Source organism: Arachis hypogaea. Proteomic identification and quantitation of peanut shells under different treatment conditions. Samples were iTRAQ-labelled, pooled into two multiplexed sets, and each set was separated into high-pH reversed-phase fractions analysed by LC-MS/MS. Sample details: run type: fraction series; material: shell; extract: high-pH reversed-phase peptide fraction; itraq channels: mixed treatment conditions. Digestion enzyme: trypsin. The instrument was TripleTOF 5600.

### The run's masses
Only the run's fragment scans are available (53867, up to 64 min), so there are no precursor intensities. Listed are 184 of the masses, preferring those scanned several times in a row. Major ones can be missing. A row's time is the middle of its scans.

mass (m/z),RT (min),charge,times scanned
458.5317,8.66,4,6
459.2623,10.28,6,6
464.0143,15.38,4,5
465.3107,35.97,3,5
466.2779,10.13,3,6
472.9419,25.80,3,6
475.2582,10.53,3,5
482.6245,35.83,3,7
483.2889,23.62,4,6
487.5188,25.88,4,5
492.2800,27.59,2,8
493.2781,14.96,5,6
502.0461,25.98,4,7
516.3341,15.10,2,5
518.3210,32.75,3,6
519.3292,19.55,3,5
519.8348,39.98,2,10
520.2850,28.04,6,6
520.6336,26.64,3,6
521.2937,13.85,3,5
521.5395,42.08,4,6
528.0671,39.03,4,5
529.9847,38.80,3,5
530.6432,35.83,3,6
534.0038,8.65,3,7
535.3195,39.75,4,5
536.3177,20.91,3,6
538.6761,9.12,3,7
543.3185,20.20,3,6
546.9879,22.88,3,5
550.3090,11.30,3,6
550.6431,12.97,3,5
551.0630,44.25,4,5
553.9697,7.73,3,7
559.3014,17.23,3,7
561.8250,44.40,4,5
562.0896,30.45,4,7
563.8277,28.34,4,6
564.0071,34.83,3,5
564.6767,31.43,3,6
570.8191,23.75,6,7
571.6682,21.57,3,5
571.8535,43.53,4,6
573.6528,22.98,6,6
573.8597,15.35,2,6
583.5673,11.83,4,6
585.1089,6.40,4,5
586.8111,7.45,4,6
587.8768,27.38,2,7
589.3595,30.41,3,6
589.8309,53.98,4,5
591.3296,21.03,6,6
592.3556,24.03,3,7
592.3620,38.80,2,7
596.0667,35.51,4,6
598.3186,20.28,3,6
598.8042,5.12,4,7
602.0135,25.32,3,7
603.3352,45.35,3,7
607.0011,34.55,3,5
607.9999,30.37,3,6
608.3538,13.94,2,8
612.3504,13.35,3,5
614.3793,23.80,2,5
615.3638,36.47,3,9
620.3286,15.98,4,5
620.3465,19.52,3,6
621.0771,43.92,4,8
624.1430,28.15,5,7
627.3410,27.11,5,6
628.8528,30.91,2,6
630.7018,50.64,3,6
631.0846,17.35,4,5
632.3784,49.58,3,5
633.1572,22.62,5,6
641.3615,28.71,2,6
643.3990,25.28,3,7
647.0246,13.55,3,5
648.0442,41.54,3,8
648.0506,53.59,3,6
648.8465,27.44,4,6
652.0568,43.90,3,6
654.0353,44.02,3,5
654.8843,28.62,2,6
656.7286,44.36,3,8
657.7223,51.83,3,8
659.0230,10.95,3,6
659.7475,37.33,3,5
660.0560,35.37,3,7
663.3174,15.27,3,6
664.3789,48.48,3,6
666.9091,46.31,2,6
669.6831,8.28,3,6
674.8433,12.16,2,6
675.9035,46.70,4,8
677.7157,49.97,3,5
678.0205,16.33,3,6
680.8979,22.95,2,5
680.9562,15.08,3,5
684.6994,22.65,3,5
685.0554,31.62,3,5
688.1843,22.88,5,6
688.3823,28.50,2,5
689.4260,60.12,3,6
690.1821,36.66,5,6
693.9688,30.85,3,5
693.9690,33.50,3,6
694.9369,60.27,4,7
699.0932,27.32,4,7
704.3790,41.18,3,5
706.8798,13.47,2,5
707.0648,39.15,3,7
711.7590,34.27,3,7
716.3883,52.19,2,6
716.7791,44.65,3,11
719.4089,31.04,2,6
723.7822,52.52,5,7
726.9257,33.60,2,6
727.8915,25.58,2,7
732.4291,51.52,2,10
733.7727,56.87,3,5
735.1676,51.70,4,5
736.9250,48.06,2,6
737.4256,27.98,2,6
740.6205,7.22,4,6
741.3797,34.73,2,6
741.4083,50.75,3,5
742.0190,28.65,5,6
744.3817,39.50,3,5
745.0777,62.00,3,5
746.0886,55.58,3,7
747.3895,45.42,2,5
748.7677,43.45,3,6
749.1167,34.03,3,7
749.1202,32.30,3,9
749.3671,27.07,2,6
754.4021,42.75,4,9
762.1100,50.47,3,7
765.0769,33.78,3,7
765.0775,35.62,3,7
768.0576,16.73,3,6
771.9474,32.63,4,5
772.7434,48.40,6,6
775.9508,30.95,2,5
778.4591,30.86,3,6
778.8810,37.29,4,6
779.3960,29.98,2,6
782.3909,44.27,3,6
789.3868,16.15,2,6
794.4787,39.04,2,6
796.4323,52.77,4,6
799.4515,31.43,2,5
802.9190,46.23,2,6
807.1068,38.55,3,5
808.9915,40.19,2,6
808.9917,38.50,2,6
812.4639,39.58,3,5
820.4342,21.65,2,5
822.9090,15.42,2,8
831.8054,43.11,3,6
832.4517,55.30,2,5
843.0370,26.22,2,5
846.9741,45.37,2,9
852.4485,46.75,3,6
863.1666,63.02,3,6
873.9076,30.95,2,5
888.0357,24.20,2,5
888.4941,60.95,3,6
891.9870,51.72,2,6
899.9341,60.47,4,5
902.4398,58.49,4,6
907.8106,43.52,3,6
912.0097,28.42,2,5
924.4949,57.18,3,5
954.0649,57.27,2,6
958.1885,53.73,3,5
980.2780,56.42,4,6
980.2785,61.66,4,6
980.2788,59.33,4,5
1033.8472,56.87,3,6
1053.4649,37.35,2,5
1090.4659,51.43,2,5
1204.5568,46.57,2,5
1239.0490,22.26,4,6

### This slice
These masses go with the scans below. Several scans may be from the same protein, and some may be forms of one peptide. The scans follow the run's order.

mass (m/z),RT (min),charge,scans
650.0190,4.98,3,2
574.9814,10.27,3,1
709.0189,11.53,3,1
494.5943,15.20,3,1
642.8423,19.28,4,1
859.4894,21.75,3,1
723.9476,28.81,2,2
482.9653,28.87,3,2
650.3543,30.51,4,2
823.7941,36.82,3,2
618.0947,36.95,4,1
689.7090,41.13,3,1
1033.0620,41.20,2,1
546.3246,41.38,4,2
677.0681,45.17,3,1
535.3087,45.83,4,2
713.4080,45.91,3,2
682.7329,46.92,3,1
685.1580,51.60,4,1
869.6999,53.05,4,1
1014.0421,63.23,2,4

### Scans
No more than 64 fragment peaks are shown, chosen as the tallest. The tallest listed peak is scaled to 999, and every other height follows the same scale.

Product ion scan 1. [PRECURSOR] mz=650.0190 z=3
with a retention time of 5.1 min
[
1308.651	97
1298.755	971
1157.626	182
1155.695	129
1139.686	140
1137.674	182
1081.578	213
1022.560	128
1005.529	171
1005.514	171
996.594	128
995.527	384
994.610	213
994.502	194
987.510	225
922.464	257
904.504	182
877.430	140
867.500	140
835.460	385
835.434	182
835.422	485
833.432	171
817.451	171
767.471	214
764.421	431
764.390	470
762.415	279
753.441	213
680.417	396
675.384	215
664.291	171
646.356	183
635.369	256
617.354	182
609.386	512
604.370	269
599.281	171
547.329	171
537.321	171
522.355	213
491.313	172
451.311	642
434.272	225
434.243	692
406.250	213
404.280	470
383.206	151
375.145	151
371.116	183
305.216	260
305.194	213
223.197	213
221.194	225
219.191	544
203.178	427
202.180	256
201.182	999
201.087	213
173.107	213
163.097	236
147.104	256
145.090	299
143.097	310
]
Matched peaks:
451.311  y1 +K(itraq8)
522.355  y2 +A
609.386  y3 +S
305.194  y3²⁺
680.417  y4 +A
767.471  y5 +S
404.280  b1 +(itraq8)-V
491.313  b2 +S
635.369  b4 +SG
764.421  b5 +E
835.434  b6 +A
922.464  b7 +S
764.390  y14-NH3²⁺
617.354  b4-H2O
817.451  b6-H2O
1005.514  b8-H2O
Assignment: (itraq8)-VSSGEASTASSASAK(itraq8) (0.99)
Protein: DNA repair protein RAD23 (Ahy_A04g017094, A0A445D9W3)

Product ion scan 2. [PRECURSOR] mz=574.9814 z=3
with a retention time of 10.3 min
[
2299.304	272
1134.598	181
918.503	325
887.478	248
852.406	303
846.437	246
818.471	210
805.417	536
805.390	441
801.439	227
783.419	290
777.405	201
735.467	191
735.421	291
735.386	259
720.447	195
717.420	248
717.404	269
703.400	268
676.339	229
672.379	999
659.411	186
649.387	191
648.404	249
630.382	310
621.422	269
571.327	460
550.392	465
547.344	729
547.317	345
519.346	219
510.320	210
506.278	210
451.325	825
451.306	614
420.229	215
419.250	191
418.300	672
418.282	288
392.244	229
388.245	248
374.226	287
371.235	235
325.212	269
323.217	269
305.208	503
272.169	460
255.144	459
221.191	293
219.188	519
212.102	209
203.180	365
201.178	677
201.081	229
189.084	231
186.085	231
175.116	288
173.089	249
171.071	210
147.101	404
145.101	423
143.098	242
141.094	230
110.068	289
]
Matched peaks:
175.116  y1 +R
272.169  y2 +P
371.235  y3 +V
571.327  y5 +AE
672.379  y6 +T
887.478  y8 +SQ
418.300  b1 +(itraq8)-L
547.344  b2 +E
735.421  b4 +TS
255.144  y2-NH3
783.419  y7-NH3
630.382  b3-H2O
717.404  b4-H2O
818.471  b5-H2O
1134.598  b8-H2O
519.346  a2
Assignment: (itraq8)-LETSTSQTAEVPR (0.99)
Protein: Actin-related protein 5 (Ahy_B03g063042, A0A444ZW67)

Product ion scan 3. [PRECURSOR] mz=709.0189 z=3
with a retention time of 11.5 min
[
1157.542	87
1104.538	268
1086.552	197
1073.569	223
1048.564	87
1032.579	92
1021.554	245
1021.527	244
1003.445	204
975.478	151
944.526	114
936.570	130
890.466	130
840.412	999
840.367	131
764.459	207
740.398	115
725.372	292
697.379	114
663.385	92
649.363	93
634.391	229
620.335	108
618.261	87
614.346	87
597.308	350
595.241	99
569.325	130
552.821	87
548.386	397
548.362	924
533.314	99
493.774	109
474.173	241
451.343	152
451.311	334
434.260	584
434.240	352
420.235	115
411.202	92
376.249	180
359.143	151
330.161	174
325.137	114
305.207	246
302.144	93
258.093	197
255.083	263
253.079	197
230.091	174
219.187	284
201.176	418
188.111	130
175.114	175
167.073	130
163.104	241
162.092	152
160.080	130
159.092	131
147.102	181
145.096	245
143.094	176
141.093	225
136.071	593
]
Matched peaks:
451.311  y1 +K(itraq8)
548.362  y2 +P
663.385  y3 +D
764.459  y4 +T
1021.527  y6 +PC(cam)
434.260  b1 +(itraq8)-E
597.308  b2 +Y
725.372  b3 +Q
840.412  b4 +D
1003.445  b5 +Y
1104.538  y7-H2O
569.325  a2
697.379  a3
Assignment: (itraq8)-EYQDYTPC(cam)TDPK(itraq8) (0.99)
Protein: a variant or close relative of Methyltransferase (Ahy_A01g003759, A0A445EU56)

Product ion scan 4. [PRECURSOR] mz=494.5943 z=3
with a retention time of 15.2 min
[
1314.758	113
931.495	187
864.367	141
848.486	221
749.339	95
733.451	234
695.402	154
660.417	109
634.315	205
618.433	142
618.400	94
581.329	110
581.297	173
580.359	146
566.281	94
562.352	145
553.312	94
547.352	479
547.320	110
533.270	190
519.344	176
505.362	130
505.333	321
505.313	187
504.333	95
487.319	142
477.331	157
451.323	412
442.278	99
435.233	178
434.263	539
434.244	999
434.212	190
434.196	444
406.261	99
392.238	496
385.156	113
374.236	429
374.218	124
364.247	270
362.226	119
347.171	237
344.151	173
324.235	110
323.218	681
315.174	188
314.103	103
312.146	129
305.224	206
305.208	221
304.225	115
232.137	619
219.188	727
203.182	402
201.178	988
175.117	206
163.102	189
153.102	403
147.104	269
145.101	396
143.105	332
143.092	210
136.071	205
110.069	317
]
Matched peaks:
175.117  y1 +R
232.137  y2 +G
347.171  y3 +N(deam)
434.196  y4 +S
533.270  y5 +V
634.315  y6 +T
749.339  y7 +D
864.367  y8 +D
392.238  b1 +(itraq8)-S
505.333  b2 +L
733.451  b4 +LD
487.319  b2-H2O
931.495  b6-H2O
364.247  a1
477.331  a2
Assignment: (itraq8)-SLLDDTVSN(deam)GR (0.99)
Protein: Uncharacterized protein (Ahy_A09g041960, A0A445BEB6)

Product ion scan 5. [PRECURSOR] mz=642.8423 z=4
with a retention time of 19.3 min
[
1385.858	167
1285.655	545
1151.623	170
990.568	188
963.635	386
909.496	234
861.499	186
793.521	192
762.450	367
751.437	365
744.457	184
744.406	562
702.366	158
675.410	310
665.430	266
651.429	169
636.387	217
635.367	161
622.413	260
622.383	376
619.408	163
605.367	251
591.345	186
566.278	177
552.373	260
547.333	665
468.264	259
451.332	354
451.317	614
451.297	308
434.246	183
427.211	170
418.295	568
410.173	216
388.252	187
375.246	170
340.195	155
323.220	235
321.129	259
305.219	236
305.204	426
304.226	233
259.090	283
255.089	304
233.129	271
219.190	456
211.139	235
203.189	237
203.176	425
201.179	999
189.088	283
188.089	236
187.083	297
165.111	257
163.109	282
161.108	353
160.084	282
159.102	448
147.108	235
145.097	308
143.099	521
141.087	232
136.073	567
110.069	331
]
Matched peaks:
451.317  y1 +K(itraq8)
622.383  y3 +GN
751.437  y4 +E
909.496  y6 +SA
418.295  b1 +(itraq8)-L
547.333  b2 +E
675.410  b3 +Q
861.499  b5 +SV
605.367  y3-NH3
744.406  b4-H2O
Assignment: (itraq8)-LEQSVELDNVNNSAEGNK(itraq8) (0.90)
Protein: FAD/NAD(P)-binding domain-containing protein (Ahy_A03g015805, A0A445E1J5)

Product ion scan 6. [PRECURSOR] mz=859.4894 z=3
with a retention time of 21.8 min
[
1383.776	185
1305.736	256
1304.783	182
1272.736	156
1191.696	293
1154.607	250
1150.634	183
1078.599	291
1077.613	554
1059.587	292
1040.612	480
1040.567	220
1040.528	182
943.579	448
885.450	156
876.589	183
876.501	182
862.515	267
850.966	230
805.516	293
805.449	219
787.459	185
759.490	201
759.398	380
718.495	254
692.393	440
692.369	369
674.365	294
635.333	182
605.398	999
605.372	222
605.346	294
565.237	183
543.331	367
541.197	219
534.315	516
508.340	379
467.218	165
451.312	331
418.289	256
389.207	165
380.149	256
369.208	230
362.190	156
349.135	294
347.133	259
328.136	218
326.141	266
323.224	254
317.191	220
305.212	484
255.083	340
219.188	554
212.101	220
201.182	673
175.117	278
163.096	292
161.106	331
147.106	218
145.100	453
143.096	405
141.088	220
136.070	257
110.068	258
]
Matched peaks:
451.312  y1 +K(itraq8)
508.340  y2 +G
605.398  y3 +P
805.516  y5 +SL
1272.736  y10
534.315  b3 +(itraq8)-SAA
605.346  b4 +A
692.393  b5 +S
805.449  y13-H2O²⁺
674.365  b5-H2O
787.459  b6-H2O
1059.587  b9-H2O
1383.776  b12-H2O
305.212  whole tag
Assignment: (itraq8)-SAAASLGSQINPNNAASLPGK(itraq8) (0.90)
Protein: Non-specific lipid-transfer protein (Ahy_B02g061489, A0A445AL51)

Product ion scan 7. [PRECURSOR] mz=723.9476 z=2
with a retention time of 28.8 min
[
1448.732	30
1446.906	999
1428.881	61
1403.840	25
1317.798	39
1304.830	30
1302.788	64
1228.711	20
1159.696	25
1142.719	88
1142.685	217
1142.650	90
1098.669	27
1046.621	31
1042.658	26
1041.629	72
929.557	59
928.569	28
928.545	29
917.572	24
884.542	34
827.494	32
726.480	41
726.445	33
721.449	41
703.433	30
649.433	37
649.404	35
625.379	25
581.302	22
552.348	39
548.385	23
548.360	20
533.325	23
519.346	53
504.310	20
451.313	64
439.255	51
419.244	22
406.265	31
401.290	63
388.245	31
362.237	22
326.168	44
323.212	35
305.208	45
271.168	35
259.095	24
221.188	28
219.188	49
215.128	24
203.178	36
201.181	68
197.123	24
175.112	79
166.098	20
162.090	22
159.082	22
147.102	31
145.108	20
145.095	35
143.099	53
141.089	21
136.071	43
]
Matched peaks:
401.290  y3 +LIR
726.445  y6 +PVE
827.494  y7 +T
928.545  y8 +T
1041.629  y9 +L
406.265  b1 +(itraq8)-T
519.346  b2 +L
721.449  b4 +TT
917.572  b6 +PV
1046.621  b7 +E
1159.696  b8 +L
703.433  b4-H2O
Assignment: (itraq8)-TLTTPVELIR (0.90)
Protein: a variant or close relative of Phosphoinositide phospholipase C (Ahy_A10g049788, A0A445B7X5)

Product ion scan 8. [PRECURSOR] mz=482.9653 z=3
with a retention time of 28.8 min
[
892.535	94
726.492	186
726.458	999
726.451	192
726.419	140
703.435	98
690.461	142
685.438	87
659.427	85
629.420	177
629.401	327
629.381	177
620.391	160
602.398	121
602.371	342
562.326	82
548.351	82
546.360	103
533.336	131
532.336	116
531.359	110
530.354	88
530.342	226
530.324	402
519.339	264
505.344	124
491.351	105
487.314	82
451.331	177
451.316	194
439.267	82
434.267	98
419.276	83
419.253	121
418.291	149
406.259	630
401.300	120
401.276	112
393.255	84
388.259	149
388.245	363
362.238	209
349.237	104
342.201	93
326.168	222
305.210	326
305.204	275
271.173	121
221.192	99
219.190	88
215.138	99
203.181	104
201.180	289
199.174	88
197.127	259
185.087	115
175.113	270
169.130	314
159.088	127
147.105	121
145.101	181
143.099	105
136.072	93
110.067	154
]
Same neutral mass as scan 7, at another charge and at about the same time. Shared peaks include scan 7's b1, b2 and y6.
Matched peaks:
530.324  y4
629.401  y5 +V
726.451  y6 +P
406.259  b1 +(itraq8)-T
519.339  b2 +L
620.391  b3 +T
271.173  y2-NH3
602.371  b3-H2O
703.435  b4-H2O
491.351  a2
326.168  internal-PVE
342.201  internal-VEL
305.210  whole tag
Assignment: (itraq8)-TLTTPVELIR (0.99)
Protein: a variant or close relative of Phosphoinositide phospholipase C (Ahy_A10g049788, A0A445B7X5)

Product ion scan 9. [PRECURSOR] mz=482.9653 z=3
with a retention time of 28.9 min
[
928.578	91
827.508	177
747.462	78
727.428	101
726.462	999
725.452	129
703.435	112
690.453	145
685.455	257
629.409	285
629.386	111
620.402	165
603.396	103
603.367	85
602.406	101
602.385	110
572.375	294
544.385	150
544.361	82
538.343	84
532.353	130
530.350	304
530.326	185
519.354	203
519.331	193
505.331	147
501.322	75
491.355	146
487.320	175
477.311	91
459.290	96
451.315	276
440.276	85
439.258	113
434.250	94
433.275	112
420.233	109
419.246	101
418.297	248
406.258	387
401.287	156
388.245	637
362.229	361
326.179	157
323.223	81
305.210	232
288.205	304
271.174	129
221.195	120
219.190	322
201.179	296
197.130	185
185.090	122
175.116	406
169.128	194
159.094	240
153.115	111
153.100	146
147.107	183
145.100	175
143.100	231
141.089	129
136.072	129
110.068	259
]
The same precursor as scan 8 and at about the same time. Recurring here: scan 8's b1, b3, y4, y5 and y6.
Matched peaks:
175.116  y1 +R
288.205  y2 +I
401.287  y3 +L
530.326  y4 +E
629.409  y5 +V
726.462  y6 +P
827.508  y7 +T
406.258  b1 +(itraq8)-T
519.354  b2 +L
620.402  b3 +T
271.174  y2-NH3
602.385  b3-H2O
703.435  b4-H2O
491.355  a2
439.258  internal-PVEL
Assignment: (itraq8)-TLTTPVELIR (0.99)
Protein: a variant or close relative of Phosphoinositide phospholipase C (Ahy_A10g049788, A0A445B7X5)

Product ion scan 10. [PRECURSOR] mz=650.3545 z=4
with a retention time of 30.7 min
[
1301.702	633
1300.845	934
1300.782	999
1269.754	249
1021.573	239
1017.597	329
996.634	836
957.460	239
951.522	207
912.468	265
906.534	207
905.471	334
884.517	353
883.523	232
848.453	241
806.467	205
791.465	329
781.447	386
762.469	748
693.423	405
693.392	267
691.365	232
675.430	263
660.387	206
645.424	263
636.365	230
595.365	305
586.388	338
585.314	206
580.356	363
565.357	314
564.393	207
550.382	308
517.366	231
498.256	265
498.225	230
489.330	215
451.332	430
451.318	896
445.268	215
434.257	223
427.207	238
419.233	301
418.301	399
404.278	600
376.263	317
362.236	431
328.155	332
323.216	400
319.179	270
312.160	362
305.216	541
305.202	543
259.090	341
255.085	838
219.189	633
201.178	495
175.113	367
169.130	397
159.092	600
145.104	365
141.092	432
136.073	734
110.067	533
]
Matched peaks: no ion series assigned
Assignment: unassigned

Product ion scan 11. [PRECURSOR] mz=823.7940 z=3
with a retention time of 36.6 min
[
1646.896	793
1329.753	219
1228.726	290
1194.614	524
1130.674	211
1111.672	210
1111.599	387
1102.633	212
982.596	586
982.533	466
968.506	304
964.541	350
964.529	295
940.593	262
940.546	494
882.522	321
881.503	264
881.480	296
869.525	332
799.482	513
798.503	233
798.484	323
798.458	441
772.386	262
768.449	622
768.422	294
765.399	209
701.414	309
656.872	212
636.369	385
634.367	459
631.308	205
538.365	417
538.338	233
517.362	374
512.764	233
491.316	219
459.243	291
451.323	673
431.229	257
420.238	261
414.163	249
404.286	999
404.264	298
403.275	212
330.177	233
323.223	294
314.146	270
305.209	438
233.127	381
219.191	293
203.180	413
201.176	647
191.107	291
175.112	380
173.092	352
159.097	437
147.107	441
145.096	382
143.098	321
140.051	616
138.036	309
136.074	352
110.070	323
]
Matched peaks:
451.323  y1 +K(itraq8)
701.414  y3 +YS
798.458  y4 +P
940.546  y6 +AA
404.286  b1 +(itraq8)-V
491.316  b2 +S
768.422  b4 +YN
881.503  b5 +I
982.533  b6 +T
1329.753  b9 +FVT
636.369  b3-H2O
964.541  b6-H2O
1111.599  b7-H2O
136.074  Imm-Y
Assignment: (itraq8)-VSYNITFVTAEAAPYSK(itraq8) (0.99)
Protein: Starch synthase, chloroplastic/amyloplastic (Ahy_A08g038001, A0A445BSC4)

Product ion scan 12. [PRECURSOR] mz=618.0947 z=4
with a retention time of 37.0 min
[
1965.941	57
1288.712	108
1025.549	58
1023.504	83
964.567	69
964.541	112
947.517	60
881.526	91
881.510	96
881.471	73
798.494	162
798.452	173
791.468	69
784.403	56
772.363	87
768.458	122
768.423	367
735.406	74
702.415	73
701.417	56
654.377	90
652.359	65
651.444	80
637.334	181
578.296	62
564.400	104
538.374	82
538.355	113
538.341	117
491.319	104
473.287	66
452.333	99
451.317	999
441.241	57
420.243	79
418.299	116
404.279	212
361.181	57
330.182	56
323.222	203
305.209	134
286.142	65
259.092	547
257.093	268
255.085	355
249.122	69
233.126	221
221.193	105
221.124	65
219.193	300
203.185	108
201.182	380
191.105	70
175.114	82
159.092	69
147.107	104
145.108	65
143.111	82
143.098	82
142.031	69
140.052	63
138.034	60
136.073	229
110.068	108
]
The same neutral mass as scan 11, at another charge and at about the same time. Shared peaks include that scan's b1, b2, b4, b5, y1, y3 and y4.
Matched peaks:
451.317  y1 +K(itraq8)
538.355  y2 +S
701.417  y3 +Y
798.452  y4 +P
404.279  b1 +(itraq8)-V
491.319  b2 +S
654.377  b3 +Y
768.423  b4 +N
881.510  b5 +I
735.406  y11-H2O²⁺
964.541  b6-H2O
136.073  Imm-Y
Assignment: (itraq8)-VSYNITFVTAEAAPYSK(itraq8) (0.99)
Protein: Starch synthase, chloroplastic/amyloplastic (Ahy_A08g038001, A0A445BSC4)

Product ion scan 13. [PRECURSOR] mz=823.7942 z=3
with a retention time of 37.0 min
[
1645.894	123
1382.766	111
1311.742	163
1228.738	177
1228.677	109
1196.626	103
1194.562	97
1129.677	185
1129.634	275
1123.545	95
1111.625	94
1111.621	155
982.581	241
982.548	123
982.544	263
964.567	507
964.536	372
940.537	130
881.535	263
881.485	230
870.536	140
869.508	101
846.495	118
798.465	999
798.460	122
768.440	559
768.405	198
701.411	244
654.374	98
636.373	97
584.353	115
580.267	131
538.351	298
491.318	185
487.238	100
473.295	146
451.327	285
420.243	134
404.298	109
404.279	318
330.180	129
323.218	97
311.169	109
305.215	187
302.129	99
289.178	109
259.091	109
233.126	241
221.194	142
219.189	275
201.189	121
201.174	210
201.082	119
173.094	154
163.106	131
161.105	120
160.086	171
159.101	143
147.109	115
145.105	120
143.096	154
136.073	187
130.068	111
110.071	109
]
Same precursor as scan 11 and at about the same time. Shared peaks include scan 11's b1, b2, b4, b6, y3, y4 and y6.
Matched peaks:
538.351  y2 +SK(itraq8)
701.411  y3 +Y
798.465  y4 +P
869.508  y5 +A
940.537  y6 +A
404.279  b1 +(itraq8)-V
491.318  b2 +S
654.374  b3 +Y
768.405  b4 +N
982.548  b6 +IT
1129.634  b7 +F
1228.677  b8 +V
473.295  b2-H2O
636.373  b3-H2O
964.536  b6-H2O
1111.621  b7-H2O
1311.742  b9-H2O
1382.766  b10-H2O
136.073  Imm-Y
Assignment: (itraq8)-VSYNITFVTAEAAPYSK(itraq8) (0.99)
Protein: Starch synthase, chloroplastic/amyloplastic (Ahy_A08g038001, A0A445BSC4)

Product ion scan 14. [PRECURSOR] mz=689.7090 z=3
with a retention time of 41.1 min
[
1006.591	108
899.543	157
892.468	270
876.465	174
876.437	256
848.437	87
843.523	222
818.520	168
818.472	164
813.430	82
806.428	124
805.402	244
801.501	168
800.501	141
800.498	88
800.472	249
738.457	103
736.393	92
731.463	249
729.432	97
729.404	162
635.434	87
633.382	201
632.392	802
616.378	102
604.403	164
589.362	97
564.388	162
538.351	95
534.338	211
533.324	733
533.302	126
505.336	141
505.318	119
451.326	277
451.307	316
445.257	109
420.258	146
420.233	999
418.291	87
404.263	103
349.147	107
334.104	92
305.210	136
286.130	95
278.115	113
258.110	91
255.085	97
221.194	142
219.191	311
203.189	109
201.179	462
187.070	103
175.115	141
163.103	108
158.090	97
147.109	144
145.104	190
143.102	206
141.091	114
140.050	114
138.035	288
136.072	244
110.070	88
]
Matched peaks:
445.257  y4
729.404  y7 +NAV
892.468  y8 +Y
805.402  b5
876.437  b6 +A
736.393  y14-H2O²⁺
Assignment: (itraq8)-VDGNDALAIYNAVQAAR isolated at M+2 (0.80)
Protein: 3-methyl-2-oxobutanoate dehydrogenase (2-methylpropanoyl-transferring) (Ahy_A10g048393, A0A445B508), if the peptide is right

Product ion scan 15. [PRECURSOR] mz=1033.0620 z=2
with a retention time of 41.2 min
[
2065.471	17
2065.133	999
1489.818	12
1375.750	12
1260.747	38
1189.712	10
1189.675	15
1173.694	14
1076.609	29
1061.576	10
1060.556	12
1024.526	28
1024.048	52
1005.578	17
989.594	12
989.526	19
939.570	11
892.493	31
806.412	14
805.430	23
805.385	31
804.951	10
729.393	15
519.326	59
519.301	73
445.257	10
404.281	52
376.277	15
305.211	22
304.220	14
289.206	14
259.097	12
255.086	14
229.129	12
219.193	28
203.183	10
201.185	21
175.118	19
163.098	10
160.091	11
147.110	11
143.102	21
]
Matched peaks:
175.118  y1 +R
445.257  y4 +QAA
729.393  y7 +NAV
1189.675  y11
1375.750  y13 +DA
404.281  b1 +(itraq8)-V
519.301  b2 +D
805.385  b5 +GND
989.526  b7 +AL
1060.556  b8 +A
229.129  y2-NH3
1024.048  prec-H2O²⁺
1024.526  prec-NH3²⁺
305.211  whole tag
Assignment: (itraq8)-VDGNDALAIYNAVQAAR (0.99)
Protein: 3-methyl-2-oxobutanoate dehydrogenase (2-methylpropanoyl-transferring) (Ahy_A10g048393, A0A445B508)

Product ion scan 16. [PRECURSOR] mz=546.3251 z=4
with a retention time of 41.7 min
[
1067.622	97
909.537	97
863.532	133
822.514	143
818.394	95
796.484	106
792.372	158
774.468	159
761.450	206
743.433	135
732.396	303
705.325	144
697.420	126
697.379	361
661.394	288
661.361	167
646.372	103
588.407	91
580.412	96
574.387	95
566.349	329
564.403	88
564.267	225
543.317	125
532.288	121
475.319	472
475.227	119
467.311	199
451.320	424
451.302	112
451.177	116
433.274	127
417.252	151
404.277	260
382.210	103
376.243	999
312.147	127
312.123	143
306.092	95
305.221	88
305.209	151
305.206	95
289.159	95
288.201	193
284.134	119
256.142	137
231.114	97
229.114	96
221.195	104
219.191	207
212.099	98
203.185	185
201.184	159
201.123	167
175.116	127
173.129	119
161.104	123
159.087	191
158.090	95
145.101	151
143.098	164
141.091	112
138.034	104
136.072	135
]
Matched peaks:
451.320  y1 +K(itraq8)
566.349  y2 +D
697.379  y3 +M
909.537  y5 +IV
376.243  b1 +(itraq8)-A
475.319  b2 +V
761.450  b5 +QTG
646.372  y10-NH3²⁺
743.433  b5-H2O
Assignment: (itraq8)-AVQTGLGTAAVIVMDK(itraq8) (0.90)
Protein: NADH dehydrogenase [ubiquinone] flavoprotein 1, mitochondrial (DS421_19g659390, A0A6B9VDM5)

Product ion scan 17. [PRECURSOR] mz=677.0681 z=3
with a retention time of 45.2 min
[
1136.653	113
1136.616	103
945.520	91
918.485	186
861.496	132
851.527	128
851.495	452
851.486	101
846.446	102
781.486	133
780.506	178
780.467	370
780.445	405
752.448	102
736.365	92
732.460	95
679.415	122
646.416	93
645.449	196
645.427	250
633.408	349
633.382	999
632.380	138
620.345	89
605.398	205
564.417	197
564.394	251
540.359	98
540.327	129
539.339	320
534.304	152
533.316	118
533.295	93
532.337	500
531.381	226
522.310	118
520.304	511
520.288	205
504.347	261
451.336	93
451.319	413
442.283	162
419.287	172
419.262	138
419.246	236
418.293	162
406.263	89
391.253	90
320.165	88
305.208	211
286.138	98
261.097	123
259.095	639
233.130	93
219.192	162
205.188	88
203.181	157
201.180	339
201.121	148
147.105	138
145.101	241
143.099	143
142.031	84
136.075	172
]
Matched peaks:
451.319  y1 +K(itraq8)
564.394  y2 +I
780.467  y4 +TD
533.316  y7²⁺ +GDI
406.263  b1 +(itraq8)-T
520.304  b2 +N
633.382  b3 +I
780.445  b4 +F
851.495  b5 +A
1136.616  b8 +IGD
605.398  a3
286.138  internal-IGD
Assignment: (itraq8)-TNIFAIGDITDIK(itraq8) (0.99)
Protein: FAD/NAD(P)-binding domain-containing protein (Ahy_A03g015805, A0A445E1J5)

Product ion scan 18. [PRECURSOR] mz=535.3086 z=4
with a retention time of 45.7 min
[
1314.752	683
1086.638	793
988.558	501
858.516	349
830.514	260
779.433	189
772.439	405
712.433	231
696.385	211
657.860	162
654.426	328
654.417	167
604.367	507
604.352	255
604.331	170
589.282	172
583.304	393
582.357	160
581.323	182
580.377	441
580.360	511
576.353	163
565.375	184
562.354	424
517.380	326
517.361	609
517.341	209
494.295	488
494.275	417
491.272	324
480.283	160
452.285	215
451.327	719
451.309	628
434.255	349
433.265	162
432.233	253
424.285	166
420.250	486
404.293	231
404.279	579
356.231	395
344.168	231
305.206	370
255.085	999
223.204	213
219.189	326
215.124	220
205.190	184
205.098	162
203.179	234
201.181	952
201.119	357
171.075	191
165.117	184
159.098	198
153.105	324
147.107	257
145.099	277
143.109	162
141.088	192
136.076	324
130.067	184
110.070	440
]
Matched peaks:
451.327  y1 +K(itraq8)
580.360  y2 +E
404.279  b1 +(itraq8)-V
517.361  b2 +I
654.426  b3 +H
356.231  b4²⁺ +G
858.516  b5 +F
494.275  b6²⁺ +E
1086.638  b7 +V
1314.752  b9 +LD
657.860  b9²⁺
562.354  y2-H2O
110.070  Imm-H
Assignment: (itraq8)-VIHGFEVLDLMEK(itraq8) (0.99)
Protein: Peptidyl-prolyl cis-trans isomerase (Ahy_A02g006221, A0A445E9B6)

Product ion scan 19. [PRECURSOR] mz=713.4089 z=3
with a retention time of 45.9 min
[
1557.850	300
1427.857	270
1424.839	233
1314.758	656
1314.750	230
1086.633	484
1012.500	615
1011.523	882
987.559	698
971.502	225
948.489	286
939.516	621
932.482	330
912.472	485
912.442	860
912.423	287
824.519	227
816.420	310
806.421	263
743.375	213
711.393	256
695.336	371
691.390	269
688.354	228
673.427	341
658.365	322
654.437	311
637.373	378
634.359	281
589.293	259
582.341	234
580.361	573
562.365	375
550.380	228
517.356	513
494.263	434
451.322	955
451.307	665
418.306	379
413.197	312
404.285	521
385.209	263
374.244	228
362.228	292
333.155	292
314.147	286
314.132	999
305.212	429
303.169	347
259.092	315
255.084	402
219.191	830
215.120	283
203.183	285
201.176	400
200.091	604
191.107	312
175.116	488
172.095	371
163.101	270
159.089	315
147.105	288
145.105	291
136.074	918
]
Same neutral mass as scan 18, in a different charge state and at about the same time. The peaks in common include that scan's b1, b2, b3, b7, b9, y1 and y2.
Matched peaks:
451.322  y1 +K(itraq8)
580.361  y2 +E
711.393  y3 +M
939.516  y5 +DL
404.285  b1 +(itraq8)-V
517.356  b2 +I
654.437  b3 +H
987.559  b6 +GFE
1086.633  b7 +V
1314.750  b9 +LD
305.212  whole tag
Assignment: (itraq8)-VIHGFEVLDLMEK(itraq8) (0.99)
Protein: Peptidyl-prolyl cis-trans isomerase (Ahy_A02g006221, A0A445E9B6)

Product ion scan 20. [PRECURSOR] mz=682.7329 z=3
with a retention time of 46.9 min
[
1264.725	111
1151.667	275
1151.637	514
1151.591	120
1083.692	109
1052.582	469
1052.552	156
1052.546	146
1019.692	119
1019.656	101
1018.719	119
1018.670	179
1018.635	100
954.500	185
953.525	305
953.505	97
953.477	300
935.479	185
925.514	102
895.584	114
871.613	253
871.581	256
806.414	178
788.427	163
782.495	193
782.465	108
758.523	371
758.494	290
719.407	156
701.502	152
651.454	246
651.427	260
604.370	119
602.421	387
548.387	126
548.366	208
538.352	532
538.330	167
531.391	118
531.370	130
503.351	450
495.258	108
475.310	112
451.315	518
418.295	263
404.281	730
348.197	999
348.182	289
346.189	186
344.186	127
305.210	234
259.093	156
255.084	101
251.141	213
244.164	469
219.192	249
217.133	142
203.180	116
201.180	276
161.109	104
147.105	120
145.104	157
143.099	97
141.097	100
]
Matched peaks:
451.315  y1 +K(itraq8)
538.352  y2 +S
651.427  y3 +L
782.465  y4 +M
404.281  b1 +(itraq8)-V
475.310  b2 +A
604.370  b3 +E
806.414  b5 +N(deam)S
953.477  b6 +F
1052.552  b7 +V
1151.637  b8 +V
1264.725  b9 +I
935.479  b6-H2O
305.210  whole tag
Assignment: (itraq8)-VAEN(deam)SFVVIMLSK(itraq8) (0.95)
Protein: DNA repair protein RAD23 (Ahy_A04g017094, A0A445D9W3)

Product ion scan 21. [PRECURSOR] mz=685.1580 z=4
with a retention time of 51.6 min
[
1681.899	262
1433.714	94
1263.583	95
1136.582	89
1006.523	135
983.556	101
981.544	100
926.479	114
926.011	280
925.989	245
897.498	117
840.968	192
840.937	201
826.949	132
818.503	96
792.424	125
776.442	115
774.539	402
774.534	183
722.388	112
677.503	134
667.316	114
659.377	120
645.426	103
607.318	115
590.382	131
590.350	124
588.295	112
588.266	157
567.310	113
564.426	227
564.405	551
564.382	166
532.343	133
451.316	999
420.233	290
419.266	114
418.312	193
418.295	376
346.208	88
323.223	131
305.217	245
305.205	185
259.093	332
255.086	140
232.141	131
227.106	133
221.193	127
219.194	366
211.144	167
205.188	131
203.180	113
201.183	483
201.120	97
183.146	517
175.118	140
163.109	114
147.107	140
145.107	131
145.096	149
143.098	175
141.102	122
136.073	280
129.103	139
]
Matched peaks:
451.316  y1 +K(itraq8)
564.405  y2 +I
774.539  y4 +PI
418.295  b1 +(itraq8)-I
590.382  b3 +TA
818.503  b5 +ID
659.377  b9²⁺
840.937  b12²⁺ +AYE
897.498  b13²⁺ +I
925.989  b14²⁺ +G
136.073  Imm-Y
Assignment: (itraq8)-ITAIDIDRDAYEIGLPIIK(itraq8) (0.99)
Protein: Caffeoyl-CoA O-methyltransferase (Ahy_B02g060340, A0A445AIC6)

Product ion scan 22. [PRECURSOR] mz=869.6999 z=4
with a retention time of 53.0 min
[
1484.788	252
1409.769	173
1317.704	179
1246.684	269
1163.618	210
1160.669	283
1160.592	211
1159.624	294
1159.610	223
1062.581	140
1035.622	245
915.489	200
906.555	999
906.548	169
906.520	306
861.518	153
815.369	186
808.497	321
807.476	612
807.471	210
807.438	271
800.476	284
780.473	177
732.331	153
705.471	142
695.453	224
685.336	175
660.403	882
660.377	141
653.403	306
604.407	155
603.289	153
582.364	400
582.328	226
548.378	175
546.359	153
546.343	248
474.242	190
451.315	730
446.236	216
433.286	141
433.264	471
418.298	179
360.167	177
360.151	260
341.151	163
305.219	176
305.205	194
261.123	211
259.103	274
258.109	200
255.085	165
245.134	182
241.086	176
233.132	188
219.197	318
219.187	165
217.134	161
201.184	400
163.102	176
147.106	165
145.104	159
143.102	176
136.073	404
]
Matched peaks:
451.315  y1 +K(itraq8)
582.364  y2 +M
653.403  y3 +A
800.476  y4 +F
915.489  y5 +D
1062.581  y6 +F
1159.610  y7 +P
1317.704  y9 +GT
433.264  b2 +(itraq8)-GA
546.359  b3 +I
660.403  b4 +N
807.471  b5 +F
906.548  b6 +V
1163.618  b8 +QE
1484.788  b11 +TYG
1246.684  b9-H2O
1409.769  b10-H2O
136.073  Imm-Y
Assignment: (itraq8)-GAINFVQETYGPYGVEEGTPFDFAMK(itraq8) (0.99)
Protein: Jacalin-type lectin domain-containing protein (Ahy_B04g073188, A0A444ZPU9)

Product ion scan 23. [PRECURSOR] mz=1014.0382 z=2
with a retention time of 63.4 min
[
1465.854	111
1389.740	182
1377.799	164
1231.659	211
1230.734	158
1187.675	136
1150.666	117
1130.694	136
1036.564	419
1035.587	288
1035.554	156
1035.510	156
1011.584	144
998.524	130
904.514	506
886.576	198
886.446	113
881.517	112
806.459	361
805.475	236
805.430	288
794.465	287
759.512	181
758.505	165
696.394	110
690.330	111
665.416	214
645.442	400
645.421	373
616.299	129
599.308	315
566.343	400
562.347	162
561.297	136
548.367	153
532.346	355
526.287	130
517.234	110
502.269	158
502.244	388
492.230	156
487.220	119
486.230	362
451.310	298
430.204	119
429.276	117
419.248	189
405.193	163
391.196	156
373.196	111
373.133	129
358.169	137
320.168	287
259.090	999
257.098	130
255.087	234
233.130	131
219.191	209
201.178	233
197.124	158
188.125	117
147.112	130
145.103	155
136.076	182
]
Matched peaks: no ion series assigned
Assignment: no peptide assigned

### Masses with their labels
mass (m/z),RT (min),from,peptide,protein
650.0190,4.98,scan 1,(itraq8)-VSSGEASTASSASAK(itraq8),DNA repair protein RAD23 (A0A445D9W3)
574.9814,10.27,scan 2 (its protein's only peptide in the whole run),(itraq8)-LETSTSQTAEVPR,Actin-related protein 5 (A0A444ZW67) (rests on one peptide)
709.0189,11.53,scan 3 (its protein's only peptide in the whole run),(itraq8)-EYQDYTPC(cam)TDPK(itraq8),a variant or close relative of Methyltransferase (A0A445EU56) (rests on one peptide)
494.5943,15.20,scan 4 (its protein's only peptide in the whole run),(itraq8)-SLLDDTVSN(deam)GR,Uncharacterized protein (A0A445BEB6) (rests on one peptide)
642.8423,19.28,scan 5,(itraq8)-LEQSVELDNVNNSAEGNK(itraq8),FAD/NAD(P)-binding domain-containing protein (A0A445E1J5)
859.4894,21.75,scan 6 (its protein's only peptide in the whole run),(itraq8)-SAAASLGSQINPNNAASLPGK(itraq8),Non-specific lipid-transfer protein (A0A445AL51) (rests on one peptide)
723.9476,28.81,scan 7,(itraq8)-TLTTPVELIR,a variant or close relative of Phosphoinositide phospholipase C (A0A445B7X5)
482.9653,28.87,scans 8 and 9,(itraq8)-TLTTPVELIR,a variant or close relative of Phosphoinositide phospholipase C (A0A445B7X5)
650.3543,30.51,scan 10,unassigned,-
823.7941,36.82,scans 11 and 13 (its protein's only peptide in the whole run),(itraq8)-VSYNITFVTAEAAPYSK(itraq8),"Starch synthase, chloroplastic/amyloplastic (A0A445BSC4) (rests on one peptide)"
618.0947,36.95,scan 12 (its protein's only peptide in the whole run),(itraq8)-VSYNITFVTAEAAPYSK(itraq8),"Starch synthase, chloroplastic/amyloplastic (A0A445BSC4) (rests on one peptide)"
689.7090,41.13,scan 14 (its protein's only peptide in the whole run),(itraq8)-VDGNDALAIYNAVQAAR isolated at M+2 (uncertain),"3-methyl-2-oxobutanoate dehydrogenase (2-methylpropanoyl-transferring) (A0A445B508), if the peptide is right (rests on one peptide)"
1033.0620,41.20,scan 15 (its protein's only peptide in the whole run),(itraq8)-VDGNDALAIYNAVQAAR,3-methyl-2-oxobutanoate dehydrogenase (2-methylpropanoyl-transferring) (A0A445B508) (rests on one peptide)
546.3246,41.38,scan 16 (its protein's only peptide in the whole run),(itraq8)-AVQTGLGTAAVIVMDK(itraq8),"NADH dehydrogenase [ubiquinone] flavoprotein 1, mitochondrial (A0A6B9VDM5) (rests on one peptide)"
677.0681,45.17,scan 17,(itraq8)-TNIFAIGDITDIK(itraq8),FAD/NAD(P)-binding domain-containing protein (A0A445E1J5)
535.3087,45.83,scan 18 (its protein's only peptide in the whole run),(itraq8)-VIHGFEVLDLMEK(itraq8),Peptidyl-prolyl cis-trans isomerase (A0A445E9B6) (rests on one peptide)
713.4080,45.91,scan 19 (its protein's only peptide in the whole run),(itraq8)-VIHGFEVLDLMEK(itraq8),Peptidyl-prolyl cis-trans isomerase (A0A445E9B6) (rests on one peptide)
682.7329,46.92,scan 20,(itraq8)-VAEN(deam)SFVVIMLSK(itraq8),DNA repair protein RAD23 (A0A445D9W3)
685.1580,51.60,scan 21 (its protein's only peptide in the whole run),(itraq8)-ITAIDIDRDAYEIGLPIIK(itraq8),Caffeoyl-CoA O-methyltransferase (A0A445AIC6) (rests on one peptide)
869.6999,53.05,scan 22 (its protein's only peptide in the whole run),(itraq8)-GAINFVQETYGPYGVEEGTPFDFAMK(itraq8),Jacalin-type lectin domain-containing protein (A0A444ZPU9) (rests on one peptide)
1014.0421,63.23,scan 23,unassigned,-

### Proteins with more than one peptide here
- Scans 1 and 20: 2 peptides of DNA repair protein RAD23 (Ahy_A04g017094, A0A445D9W3). These scans cover residues 141-153 and 156-170 of its 561 residues.
- Scans 5 and 17: 2 peptides of FAD/NAD(P)-binding domain-containing protein (Ahy_A03g015805, A0A445E1J5). These scans cover residues 188-205 and 260-272 of its 358 residues.